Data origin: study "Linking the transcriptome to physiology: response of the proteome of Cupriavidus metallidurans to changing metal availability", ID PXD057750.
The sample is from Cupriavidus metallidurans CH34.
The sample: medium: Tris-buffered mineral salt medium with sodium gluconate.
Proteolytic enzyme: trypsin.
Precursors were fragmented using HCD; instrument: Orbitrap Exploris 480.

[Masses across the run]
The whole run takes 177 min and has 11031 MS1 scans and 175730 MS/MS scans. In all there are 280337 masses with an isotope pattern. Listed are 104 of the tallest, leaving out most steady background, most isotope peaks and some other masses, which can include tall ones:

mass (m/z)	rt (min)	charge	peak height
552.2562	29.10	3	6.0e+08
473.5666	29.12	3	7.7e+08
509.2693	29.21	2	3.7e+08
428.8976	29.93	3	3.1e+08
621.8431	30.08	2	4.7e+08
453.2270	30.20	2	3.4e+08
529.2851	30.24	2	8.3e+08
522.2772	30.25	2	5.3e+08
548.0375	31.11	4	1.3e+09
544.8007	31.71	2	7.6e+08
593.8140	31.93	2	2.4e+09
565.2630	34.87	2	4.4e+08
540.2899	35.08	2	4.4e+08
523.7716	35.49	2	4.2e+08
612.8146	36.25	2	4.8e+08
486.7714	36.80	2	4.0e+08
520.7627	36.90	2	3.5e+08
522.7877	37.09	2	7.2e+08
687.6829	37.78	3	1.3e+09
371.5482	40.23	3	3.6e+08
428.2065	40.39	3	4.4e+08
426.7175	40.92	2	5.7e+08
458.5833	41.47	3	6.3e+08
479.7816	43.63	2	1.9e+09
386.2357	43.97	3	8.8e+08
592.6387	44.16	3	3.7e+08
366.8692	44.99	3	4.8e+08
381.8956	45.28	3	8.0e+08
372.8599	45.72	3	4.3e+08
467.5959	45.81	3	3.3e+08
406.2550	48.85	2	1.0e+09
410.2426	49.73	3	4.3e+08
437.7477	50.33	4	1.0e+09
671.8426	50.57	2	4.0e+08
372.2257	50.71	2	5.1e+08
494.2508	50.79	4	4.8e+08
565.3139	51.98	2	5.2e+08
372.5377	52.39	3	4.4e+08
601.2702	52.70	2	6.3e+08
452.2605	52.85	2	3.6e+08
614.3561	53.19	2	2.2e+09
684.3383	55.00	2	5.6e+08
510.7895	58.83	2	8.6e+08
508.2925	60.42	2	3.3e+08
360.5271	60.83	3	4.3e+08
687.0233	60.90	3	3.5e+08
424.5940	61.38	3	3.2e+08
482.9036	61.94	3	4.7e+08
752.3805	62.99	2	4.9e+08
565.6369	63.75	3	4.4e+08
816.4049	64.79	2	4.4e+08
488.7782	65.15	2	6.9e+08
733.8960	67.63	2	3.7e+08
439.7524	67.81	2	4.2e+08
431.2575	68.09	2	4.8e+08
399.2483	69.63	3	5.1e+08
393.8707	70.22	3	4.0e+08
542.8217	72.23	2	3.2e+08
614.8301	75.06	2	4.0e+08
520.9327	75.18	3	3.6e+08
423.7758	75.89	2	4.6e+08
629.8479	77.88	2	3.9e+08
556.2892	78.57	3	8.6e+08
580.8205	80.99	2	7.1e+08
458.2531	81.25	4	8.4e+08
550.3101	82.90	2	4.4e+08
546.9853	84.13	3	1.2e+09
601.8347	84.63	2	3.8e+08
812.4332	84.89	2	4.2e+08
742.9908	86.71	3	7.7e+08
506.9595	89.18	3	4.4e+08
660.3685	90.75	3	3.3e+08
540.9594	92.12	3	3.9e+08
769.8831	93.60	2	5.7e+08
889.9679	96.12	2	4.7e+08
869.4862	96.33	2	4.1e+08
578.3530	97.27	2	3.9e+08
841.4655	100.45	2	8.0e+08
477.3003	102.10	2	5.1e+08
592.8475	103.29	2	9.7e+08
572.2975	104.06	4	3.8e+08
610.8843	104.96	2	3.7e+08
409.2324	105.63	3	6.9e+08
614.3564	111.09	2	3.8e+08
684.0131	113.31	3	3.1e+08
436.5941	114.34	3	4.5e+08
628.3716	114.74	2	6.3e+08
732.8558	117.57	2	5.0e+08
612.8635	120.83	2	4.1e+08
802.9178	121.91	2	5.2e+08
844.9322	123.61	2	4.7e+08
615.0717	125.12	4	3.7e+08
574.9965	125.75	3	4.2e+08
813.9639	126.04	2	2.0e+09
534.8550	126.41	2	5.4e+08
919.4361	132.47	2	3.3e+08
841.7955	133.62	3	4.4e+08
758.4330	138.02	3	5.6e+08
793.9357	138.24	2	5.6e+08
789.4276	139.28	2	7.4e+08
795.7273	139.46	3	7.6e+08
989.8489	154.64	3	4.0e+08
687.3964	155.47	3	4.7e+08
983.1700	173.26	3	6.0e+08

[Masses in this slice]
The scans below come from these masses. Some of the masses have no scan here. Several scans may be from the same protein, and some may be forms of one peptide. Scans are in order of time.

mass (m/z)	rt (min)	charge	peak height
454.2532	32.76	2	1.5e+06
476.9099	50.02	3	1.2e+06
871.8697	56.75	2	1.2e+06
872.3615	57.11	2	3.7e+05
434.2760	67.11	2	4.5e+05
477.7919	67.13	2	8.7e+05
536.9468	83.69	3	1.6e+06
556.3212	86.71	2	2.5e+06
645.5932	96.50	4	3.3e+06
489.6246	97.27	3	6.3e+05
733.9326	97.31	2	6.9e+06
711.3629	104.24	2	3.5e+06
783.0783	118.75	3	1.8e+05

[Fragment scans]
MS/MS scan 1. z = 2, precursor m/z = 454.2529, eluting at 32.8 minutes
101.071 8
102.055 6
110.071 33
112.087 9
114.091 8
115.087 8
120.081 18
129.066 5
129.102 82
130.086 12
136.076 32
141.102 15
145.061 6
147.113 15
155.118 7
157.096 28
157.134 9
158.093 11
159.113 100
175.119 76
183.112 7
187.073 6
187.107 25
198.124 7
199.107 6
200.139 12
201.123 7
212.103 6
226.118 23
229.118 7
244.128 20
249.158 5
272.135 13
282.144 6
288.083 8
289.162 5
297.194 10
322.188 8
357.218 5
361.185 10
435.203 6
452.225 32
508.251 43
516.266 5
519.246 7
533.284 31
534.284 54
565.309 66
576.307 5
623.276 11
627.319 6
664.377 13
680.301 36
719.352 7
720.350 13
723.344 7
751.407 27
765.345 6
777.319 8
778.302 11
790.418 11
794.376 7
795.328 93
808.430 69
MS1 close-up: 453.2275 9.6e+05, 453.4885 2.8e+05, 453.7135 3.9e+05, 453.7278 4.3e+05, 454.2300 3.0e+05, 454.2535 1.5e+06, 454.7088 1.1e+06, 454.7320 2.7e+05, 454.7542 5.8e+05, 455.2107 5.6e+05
Potential peptides:
  VGSVLYNR - 0.99
From: ABC-type transporter, periplasmic component: HAAT family (Rmet_0218, Q1LRX2)
Identified fragments: y1 (175.119), y2 (289.162), y3 (452.225), y4 (565.309), y5 (664.377), y6 (751.407), y7 (808.430), b2 (157.096), b3 (244.128), y1-NH3 (158.093), y2-NH3 (272.135), y3-NH3 (435.203), y7-H2O (790.418), b3-H2O (226.118), a2 (129.102), internal GS (145.061), internal SV-CO (159.113), internal SV (187.107), immonium R-NH3 (112.087), immonium Y (136.076)

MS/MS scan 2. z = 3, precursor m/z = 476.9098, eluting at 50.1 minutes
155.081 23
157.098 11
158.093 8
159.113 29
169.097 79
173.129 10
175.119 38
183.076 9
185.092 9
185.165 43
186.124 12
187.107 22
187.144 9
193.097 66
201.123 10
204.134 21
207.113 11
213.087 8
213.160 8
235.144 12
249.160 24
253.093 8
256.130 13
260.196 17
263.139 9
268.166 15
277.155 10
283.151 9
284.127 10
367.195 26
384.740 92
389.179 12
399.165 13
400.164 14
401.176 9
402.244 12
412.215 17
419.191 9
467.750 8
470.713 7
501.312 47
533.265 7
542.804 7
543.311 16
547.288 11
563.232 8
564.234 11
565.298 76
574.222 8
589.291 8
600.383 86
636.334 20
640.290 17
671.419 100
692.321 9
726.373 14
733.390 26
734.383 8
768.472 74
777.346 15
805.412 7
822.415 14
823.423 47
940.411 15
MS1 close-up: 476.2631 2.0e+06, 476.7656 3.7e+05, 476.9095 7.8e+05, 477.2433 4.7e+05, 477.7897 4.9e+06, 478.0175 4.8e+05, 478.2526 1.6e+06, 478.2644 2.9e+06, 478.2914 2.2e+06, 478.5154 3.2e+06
Potential peptides:
  IVYLYHDSAYGK - 0.90
From: ABC-type transporter, periplasmic component: HAAT family (Rmet_0218, Q1LRX2)
Identified fragments: y2 (204.134), y3 (367.195), y5(2+) (263.139), y6 (640.290), y7 (777.346), y7(2+) (389.179), y8 (940.411), y8(2+) (470.713), b2 (213.160), y2-H2O (186.124), y2-NH3 (187.107), a2 (185.165)

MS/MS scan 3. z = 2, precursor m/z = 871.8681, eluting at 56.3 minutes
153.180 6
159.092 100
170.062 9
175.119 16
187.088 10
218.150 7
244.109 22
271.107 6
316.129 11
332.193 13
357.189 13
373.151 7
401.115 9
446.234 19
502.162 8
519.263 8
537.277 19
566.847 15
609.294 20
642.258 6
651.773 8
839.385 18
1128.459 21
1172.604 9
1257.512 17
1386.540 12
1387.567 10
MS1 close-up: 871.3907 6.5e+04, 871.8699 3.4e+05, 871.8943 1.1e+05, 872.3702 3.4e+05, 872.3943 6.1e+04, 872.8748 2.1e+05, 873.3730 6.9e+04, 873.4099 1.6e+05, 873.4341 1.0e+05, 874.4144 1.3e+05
Potential peptides:
  LGWEEC[Carbamidomethyl]ETEYNNAK - 0.99
From: ABC-type transporter, periplasmic component: HAAT family (Rmet_0218, Q1LRX2)
Identified fragments: y2 (218.150), y3 (332.193), y4 (446.234), y5 (609.294), y7 (839.385), y9 (1128.459), y10 (1257.512), y11 (1386.540), b3 (357.189), internal GW (244.109), internal WE (316.129), internal GWE (373.151), immonium W (159.092)

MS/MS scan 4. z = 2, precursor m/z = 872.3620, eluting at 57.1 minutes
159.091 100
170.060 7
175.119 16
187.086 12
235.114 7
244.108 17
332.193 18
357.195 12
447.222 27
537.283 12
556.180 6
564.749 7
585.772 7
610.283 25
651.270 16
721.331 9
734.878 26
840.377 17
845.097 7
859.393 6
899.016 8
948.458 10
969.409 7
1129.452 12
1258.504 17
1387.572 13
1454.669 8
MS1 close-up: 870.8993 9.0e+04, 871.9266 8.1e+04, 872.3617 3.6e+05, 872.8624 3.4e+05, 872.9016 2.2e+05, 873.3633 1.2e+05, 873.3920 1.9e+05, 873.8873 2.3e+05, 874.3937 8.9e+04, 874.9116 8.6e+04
Relative to scan 3, the neutral mass is about 0.99 Da heavier. Shared peaks include that scan's b3 and y3. Shifted by that mass: that scan's y4 to 447.222, y5 to 610.283, y7 to 840.377, y9 to 1129.452, y10 to 1258.504.
Potential peptides:
  LGWEEC[Carbamidomethyl]ETEYN[Deamidated]NAK - 0.95
From: ABC-type transporter, periplasmic component: HAAT family (Rmet_0218, Q1LRX2)
Identified fragments: y3 (332.193), y4 (447.222), y5 (610.283), y7 (840.377), y8 (969.409), y9 (1129.452), y10 (1258.504), b3 (357.195), internal GW (244.108), immonium W (159.091)

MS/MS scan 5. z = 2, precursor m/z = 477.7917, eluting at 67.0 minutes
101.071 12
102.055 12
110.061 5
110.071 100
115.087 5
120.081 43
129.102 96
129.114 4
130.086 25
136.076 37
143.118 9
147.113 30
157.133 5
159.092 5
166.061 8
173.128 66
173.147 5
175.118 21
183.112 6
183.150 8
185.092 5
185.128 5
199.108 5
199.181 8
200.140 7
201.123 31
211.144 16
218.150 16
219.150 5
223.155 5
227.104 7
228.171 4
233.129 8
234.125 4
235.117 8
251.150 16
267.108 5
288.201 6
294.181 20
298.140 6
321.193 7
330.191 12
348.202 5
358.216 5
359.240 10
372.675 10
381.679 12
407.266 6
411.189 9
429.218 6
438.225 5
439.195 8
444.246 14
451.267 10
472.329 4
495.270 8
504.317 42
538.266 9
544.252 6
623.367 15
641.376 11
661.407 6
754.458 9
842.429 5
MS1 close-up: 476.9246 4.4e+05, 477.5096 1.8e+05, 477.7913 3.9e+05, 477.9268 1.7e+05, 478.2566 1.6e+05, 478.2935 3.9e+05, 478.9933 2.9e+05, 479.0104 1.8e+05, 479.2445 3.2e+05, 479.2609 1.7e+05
Potential peptides:
  SLIHPLFK - 0.99
From: ABC-type transporter, periplasmic component: HAAT family (Rmet_0218, Q1LRX2)
Identified fragments: y1 (147.113), y2 (294.181), y3 (407.266), y4 (504.317), y5 (641.376), y5(2+) (321.193), y6 (754.458), b2 (201.123), b4 (451.267), b6 (661.407), y1-H2O (129.102), y1-NH3 (130.086), b2-H2O (183.112), a2 (173.128), internal PL-CO (183.150), internal PL (211.144), internal IH-CO (223.155), internal HP (235.117), internal IH (251.150), internal IHP (348.202), internal HPLF (495.270), immonium H (110.071), immonium F (120.081)

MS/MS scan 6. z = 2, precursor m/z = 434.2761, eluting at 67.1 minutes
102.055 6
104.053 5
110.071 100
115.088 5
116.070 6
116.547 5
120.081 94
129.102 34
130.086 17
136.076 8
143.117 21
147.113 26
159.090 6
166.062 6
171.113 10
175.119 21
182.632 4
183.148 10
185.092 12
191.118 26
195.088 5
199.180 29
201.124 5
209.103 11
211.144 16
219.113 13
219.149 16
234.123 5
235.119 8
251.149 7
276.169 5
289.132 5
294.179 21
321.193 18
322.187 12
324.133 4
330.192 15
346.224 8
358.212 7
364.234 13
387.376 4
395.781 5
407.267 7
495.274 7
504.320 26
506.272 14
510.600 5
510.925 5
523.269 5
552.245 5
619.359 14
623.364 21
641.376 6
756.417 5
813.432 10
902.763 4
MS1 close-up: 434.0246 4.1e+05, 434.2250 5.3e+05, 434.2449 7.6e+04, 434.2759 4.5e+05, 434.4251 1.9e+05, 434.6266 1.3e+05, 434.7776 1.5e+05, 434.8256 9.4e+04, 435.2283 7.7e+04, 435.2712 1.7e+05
Compared with scan 5, this peptide measures about 87.03 Da lighter. The two peak together, so the shorter may have broken off the longer in the ion source. The peaks in common include that scan's y1, y2, y3, y4, y5 and y5(2+). Moved by the same mass: that scan's b4 to 364.234 (b3 here).
Potential peptides:
  LIHPLFK - 0.98
From: ABC-type transporter, periplasmic component: HAAT family (Rmet_0218, Q1LRX2)
Identified fragments: y1 (147.113), y2 (294.179), y3 (407.267), y4 (504.320), y5 (641.376), y5(2+) (321.193), b3 (364.234), y1-H2O (129.102), y1-NH3 (130.086), y2-H2O (276.169), b3-H2O (346.224), a2 (199.180), internal PL-CO (183.148), internal PL (211.144), internal HP (235.119), internal IH (251.149), internal PLF (358.212), internal HPLF (495.274), immonium H (110.071), immonium F (120.081)

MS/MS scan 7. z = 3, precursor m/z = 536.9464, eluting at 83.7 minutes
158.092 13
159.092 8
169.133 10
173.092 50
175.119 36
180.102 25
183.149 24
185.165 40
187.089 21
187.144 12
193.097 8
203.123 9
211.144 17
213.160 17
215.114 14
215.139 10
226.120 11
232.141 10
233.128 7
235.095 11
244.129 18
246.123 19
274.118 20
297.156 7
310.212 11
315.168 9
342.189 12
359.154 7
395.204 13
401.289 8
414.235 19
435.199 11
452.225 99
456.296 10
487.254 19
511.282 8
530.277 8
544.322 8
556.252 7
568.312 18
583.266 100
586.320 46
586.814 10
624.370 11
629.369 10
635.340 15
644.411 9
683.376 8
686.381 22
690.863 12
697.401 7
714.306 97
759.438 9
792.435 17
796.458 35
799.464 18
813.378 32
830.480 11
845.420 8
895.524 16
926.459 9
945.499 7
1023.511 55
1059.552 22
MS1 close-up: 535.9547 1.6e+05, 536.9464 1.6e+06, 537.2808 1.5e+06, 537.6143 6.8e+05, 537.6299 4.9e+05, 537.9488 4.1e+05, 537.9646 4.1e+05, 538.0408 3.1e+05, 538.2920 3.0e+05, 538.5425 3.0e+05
Potential peptides:
  TAADKVPLVMMGYGR - 0.99
From: ABC-type transporter, periplasmic component: HAAT family (Rmet_0218, Q1LRX2)
Identified fragments: y1 (175.119), y2 (232.141), y3 (395.204), y4 (452.225), y5 (583.266), y6 (714.306), y7 (813.378), y8 (926.459), y9 (1023.511), b2 (173.092), b3 (244.129), b4 (359.154), b5 (487.254), b6 (586.320), b7 (683.376), b7(2+) (342.189), b8 (796.458), b9 (895.524), y1-NH3 (158.092), y2-NH3 (215.114), y4-NH3 (435.199), b3-H2O (226.120), b6-H2O (568.312), internal PL-CO (183.149), internal PL (211.144), internal VPL (310.212), internal ADK (315.168), internal ADKV (414.235)
Likely co-fragmented peptide: VLEPLNDADKDLLR, 3+, precursor 537.63. Ions: b2 (213.160), y3 (401.289), y5 (644.411), y6 (759.438), y8 (945.499)

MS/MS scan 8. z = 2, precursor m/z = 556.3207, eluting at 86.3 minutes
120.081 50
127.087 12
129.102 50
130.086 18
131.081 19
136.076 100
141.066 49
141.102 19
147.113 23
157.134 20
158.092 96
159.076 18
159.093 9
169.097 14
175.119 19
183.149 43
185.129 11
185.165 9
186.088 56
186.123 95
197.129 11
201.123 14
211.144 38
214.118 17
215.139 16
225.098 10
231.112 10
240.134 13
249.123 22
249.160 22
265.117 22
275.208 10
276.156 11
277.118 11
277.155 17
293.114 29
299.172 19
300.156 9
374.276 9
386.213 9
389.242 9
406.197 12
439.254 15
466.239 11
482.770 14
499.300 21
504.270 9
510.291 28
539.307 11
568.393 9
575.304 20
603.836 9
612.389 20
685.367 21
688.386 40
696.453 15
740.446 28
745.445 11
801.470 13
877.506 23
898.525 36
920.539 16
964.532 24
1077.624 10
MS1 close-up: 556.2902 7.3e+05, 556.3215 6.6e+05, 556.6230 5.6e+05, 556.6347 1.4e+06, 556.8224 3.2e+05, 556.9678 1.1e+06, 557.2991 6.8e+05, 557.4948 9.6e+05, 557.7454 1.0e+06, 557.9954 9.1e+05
Potential peptides:
  NVPLIADIEK - 0.99
From: ABC-type transporter, periplasmic component: HAAT family (Rmet_0218, Q1LRX2)
Identified fragments: y1 (147.113), y2 (276.156), y3 (389.242), y4 (504.270), y5 (575.304), y6 (688.386), y7 (801.470), y8 (898.525), y9(2+) (499.300), b2 (214.118), y1-H2O (129.102), y1-NH3 (130.086), a2 (186.123), internal IAD (300.156), internal PLIAD (510.291)

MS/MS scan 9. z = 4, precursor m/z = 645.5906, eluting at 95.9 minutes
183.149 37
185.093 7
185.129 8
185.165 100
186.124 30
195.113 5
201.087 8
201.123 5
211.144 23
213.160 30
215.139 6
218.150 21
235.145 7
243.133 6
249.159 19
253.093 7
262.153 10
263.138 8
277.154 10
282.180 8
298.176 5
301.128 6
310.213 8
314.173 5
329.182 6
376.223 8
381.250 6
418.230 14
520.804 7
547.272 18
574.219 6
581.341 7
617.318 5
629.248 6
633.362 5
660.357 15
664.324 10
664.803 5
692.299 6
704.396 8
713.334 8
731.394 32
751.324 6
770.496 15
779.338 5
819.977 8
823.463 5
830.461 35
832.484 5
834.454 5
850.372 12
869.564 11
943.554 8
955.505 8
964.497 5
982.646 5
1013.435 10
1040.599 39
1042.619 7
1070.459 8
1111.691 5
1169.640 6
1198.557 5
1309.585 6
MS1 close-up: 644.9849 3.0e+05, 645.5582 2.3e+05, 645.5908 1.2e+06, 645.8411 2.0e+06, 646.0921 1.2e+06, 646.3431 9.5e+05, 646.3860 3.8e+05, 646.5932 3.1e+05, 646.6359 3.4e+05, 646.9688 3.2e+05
Potential peptides:
  IVYLYHDSAYGKEPIVALEAEAK - 0.99
From: ABC-type transporter, periplasmic component: HAAT family (Rmet_0218, Q1LRX2)
Identified fragments: y2 (218.150), y4 (418.230), y5 (547.272), y6 (660.357), y7 (731.394), y8 (830.461), y9 (943.554), y10 (1040.599), y10(2+) (520.804), y11 (1169.640), y18(2+) (964.497), y22(4+) (617.318), b2 (213.160), b3 (376.223), y2-NH3 (201.123), y3-H2O (329.182), a2 (185.165), internal PI-CO (183.149), internal AL (185.129), internal GK (186.124), internal EA (201.087), internal PI (211.144), internal LE-CO (215.139), internal VY-CO (235.145), internal LE (243.133), internal YL-CO (249.159), internal HD (253.093), internal VY (263.138), internal YL (277.154), internal YH (301.128), internal PIV (310.213), internal ALE (314.173), internal PIVA (381.250)

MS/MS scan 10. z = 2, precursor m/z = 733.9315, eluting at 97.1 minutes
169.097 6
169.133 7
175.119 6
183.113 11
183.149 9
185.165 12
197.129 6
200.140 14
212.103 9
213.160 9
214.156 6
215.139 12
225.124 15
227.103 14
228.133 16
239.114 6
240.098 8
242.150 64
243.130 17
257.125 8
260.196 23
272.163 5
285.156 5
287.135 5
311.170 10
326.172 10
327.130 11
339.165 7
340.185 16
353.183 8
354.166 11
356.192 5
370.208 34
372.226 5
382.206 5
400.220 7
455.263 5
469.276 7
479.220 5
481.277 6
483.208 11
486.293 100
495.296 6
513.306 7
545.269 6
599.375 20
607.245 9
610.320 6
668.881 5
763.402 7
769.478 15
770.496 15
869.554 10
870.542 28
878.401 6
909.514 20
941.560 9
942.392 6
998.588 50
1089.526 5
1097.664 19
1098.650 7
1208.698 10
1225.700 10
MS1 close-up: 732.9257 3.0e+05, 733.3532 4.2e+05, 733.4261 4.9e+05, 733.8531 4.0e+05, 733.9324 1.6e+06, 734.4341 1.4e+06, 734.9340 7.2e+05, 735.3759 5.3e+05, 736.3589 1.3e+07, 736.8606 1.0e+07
Potential peptides:
  LQQVGATGLLPEIK - 0.99
From: ABC-type transporter, periplasmic component: HAAT family (Rmet_0218, Q1LRX2)
Identified fragments: y2 (260.196), y4 (486.293), y5 (599.375), y7 (769.478), y8 (870.542), y9 (941.560), y10 (998.588), y11 (1097.664), y12 (1225.700), b2 (242.150), b3 (370.208), b4 (469.276), y12-NH3 (1208.698), y13-NH3(2+) (668.881), b2-NH3 (225.124), b3-NH3 (353.183), a2 (214.156), internal QV-CO (200.140), internal PE (227.103), internal QV (228.133), internal QQ (257.125), internal TGL (272.163), internal QVG (285.156), internal GATG (287.135), internal LPE (340.185), internal QQV (356.192)

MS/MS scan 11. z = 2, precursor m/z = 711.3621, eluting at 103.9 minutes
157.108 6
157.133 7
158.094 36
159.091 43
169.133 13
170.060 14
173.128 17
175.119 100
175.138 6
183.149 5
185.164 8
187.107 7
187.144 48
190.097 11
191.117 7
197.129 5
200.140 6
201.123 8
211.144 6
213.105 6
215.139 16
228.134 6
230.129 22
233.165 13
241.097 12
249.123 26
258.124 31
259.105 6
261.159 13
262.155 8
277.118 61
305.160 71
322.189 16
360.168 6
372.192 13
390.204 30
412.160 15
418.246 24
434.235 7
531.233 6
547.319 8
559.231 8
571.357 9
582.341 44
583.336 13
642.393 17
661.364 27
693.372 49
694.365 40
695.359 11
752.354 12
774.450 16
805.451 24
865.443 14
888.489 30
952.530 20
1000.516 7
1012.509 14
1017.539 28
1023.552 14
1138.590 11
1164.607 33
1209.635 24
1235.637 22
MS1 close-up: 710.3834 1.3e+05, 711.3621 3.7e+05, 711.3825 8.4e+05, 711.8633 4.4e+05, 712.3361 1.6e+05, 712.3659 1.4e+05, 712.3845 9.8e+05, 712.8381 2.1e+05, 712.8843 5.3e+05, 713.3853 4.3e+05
Potential peptides:
  WAFENLNLTSAR - 0.99
From: ABC-type transporter, periplasmic component: HAAT family (Rmet_0218, Q1LRX2)
Identified fragments: y1 (175.119), y4 (434.235), y5 (547.319), y6 (661.364), y7 (774.450), y8 (888.489), y9 (1017.539), y10 (1164.607), y11 (1235.637), b2 (258.124), y1-H2O (157.108), y1-NH3 (158.094), y9-NH3 (1000.516), a2 (230.129), immonium W (159.091)

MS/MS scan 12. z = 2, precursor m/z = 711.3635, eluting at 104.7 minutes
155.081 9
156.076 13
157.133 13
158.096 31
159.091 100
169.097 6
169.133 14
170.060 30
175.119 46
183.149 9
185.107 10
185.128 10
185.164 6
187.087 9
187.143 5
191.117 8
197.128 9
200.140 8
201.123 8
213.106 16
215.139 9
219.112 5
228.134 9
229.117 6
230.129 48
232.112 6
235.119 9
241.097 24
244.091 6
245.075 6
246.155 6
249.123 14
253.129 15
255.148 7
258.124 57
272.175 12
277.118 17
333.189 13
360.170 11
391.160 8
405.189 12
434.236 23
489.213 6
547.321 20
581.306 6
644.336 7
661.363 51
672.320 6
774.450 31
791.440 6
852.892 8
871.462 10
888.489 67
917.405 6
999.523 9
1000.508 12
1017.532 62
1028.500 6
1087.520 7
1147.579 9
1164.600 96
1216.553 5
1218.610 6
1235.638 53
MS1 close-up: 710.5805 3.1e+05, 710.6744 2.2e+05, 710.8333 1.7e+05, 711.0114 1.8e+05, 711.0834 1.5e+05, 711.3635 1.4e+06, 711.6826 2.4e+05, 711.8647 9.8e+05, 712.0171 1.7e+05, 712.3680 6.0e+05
The same precursor as scan 11. Shared peaks include that scan's y4, y5, y6, y7, y8, y9, y10 and y11.
Potential peptides:
  WAFENLNLTSAR - 0.99
From: ABC-type transporter, periplasmic component: HAAT family (Rmet_0218, Q1LRX2)
Identified fragments: y1 (175.119), y2 (246.155), y3 (333.189), y4 (434.236), y5 (547.321), y6 (661.363), y7 (774.450), y8 (888.489), y9 (1017.532), y10 (1164.600), y11 (1235.638), b2 (258.124), b3 (405.189), y6-NH3 (644.336), y8-NH3 (871.462), y9-H2O (999.523), y9-NH3 (1000.508), y10-NH3 (1147.579), y11-NH3 (1218.610), a2 (230.129), internal LT-CO (187.143), internal AF-CO (191.117), internal LT-H2O (197.128), internal NL-CO (200.140), internal LT (215.139), internal AF (219.112), internal NL (228.134), internal EN (244.091), internal FE-CO (249.123), internal FE (277.118), internal FEN (391.160), immonium W (159.091)

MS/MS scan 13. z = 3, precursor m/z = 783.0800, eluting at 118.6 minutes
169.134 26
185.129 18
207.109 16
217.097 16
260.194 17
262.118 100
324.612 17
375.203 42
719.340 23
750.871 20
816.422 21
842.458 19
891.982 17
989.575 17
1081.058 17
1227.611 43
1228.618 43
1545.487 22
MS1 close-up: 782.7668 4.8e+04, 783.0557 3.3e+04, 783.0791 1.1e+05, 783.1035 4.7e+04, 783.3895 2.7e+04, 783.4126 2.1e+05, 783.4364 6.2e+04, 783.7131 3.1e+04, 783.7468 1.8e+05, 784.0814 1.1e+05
Potential peptides:
  FNLVEIPVAHPGNEQGAQWLK - 0.90
From: ABC-type transporter, periplasmic component: HAAT family (Rmet_0218, Q1LRX2)
Identified fragments: y2 (260.194), y11 (1227.611), y15(2+) (816.422), b2 (262.118), b3 (375.203), b14-NH3(2+) (750.871), y11 M+1 (1228.618)

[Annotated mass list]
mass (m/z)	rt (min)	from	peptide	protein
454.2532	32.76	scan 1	VGSVLYNR	ABC-type transporter, periplasmic component: HAAT family (Q1LRX2)
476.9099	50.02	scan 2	IVYLYHDSAYGK	ABC-type transporter, periplasmic component: HAAT family (Q1LRX2)
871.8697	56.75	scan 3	LGWEEC[Carbamidomethyl]ETEYNNAK	ABC-type transporter, periplasmic component: HAAT family (Q1LRX2)
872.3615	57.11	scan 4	LGWEEC[Carbamidomethyl]ETEYN[Deamidated]NAK	ABC-type transporter, periplasmic component: HAAT family (Q1LRX2)
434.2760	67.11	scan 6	LIHPLFK	ABC-type transporter, periplasmic component: HAAT family (Q1LRX2)
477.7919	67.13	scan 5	SLIHPLFK	ABC-type transporter, periplasmic component: HAAT family (Q1LRX2)
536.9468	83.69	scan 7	TAADKVPLVMMGYGR	ABC-type transporter, periplasmic component: HAAT family (Q1LRX2)
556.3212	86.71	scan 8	NVPLIADIEK	ABC-type transporter, periplasmic component: HAAT family (Q1LRX2)
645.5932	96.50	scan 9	IVYLYHDSAYGKEPIVALEAEAK	ABC-type transporter, periplasmic component: HAAT family (Q1LRX2)
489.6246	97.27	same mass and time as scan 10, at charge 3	LQQVGATGLLPEIK	ABC-type transporter, periplasmic component: HAAT family (Q1LRX2)
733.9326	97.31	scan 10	LQQVGATGLLPEIK	ABC-type transporter, periplasmic component: HAAT family (Q1LRX2)
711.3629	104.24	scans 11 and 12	WAFENLNLTSAR	ABC-type transporter, periplasmic component: HAAT family (Q1LRX2)
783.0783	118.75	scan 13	FNLVEIPVAHPGNEQGAQWLK	ABC-type transporter, periplasmic component: HAAT family (Q1LRX2)

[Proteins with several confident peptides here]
- Scans 1, 2, 3, 4, 5, 6, 7, 8, 9, 10, 11, 12 and 13: 11 peptides of ABC-type transporter, periplasmic component: HAAT family (Rmet_0218, Q1LRX2). These scans cover residues 77-90, 125-139, 182-204, 208-228, 296-305, 321-328, 360-385 and 419-426 of its 445 residues.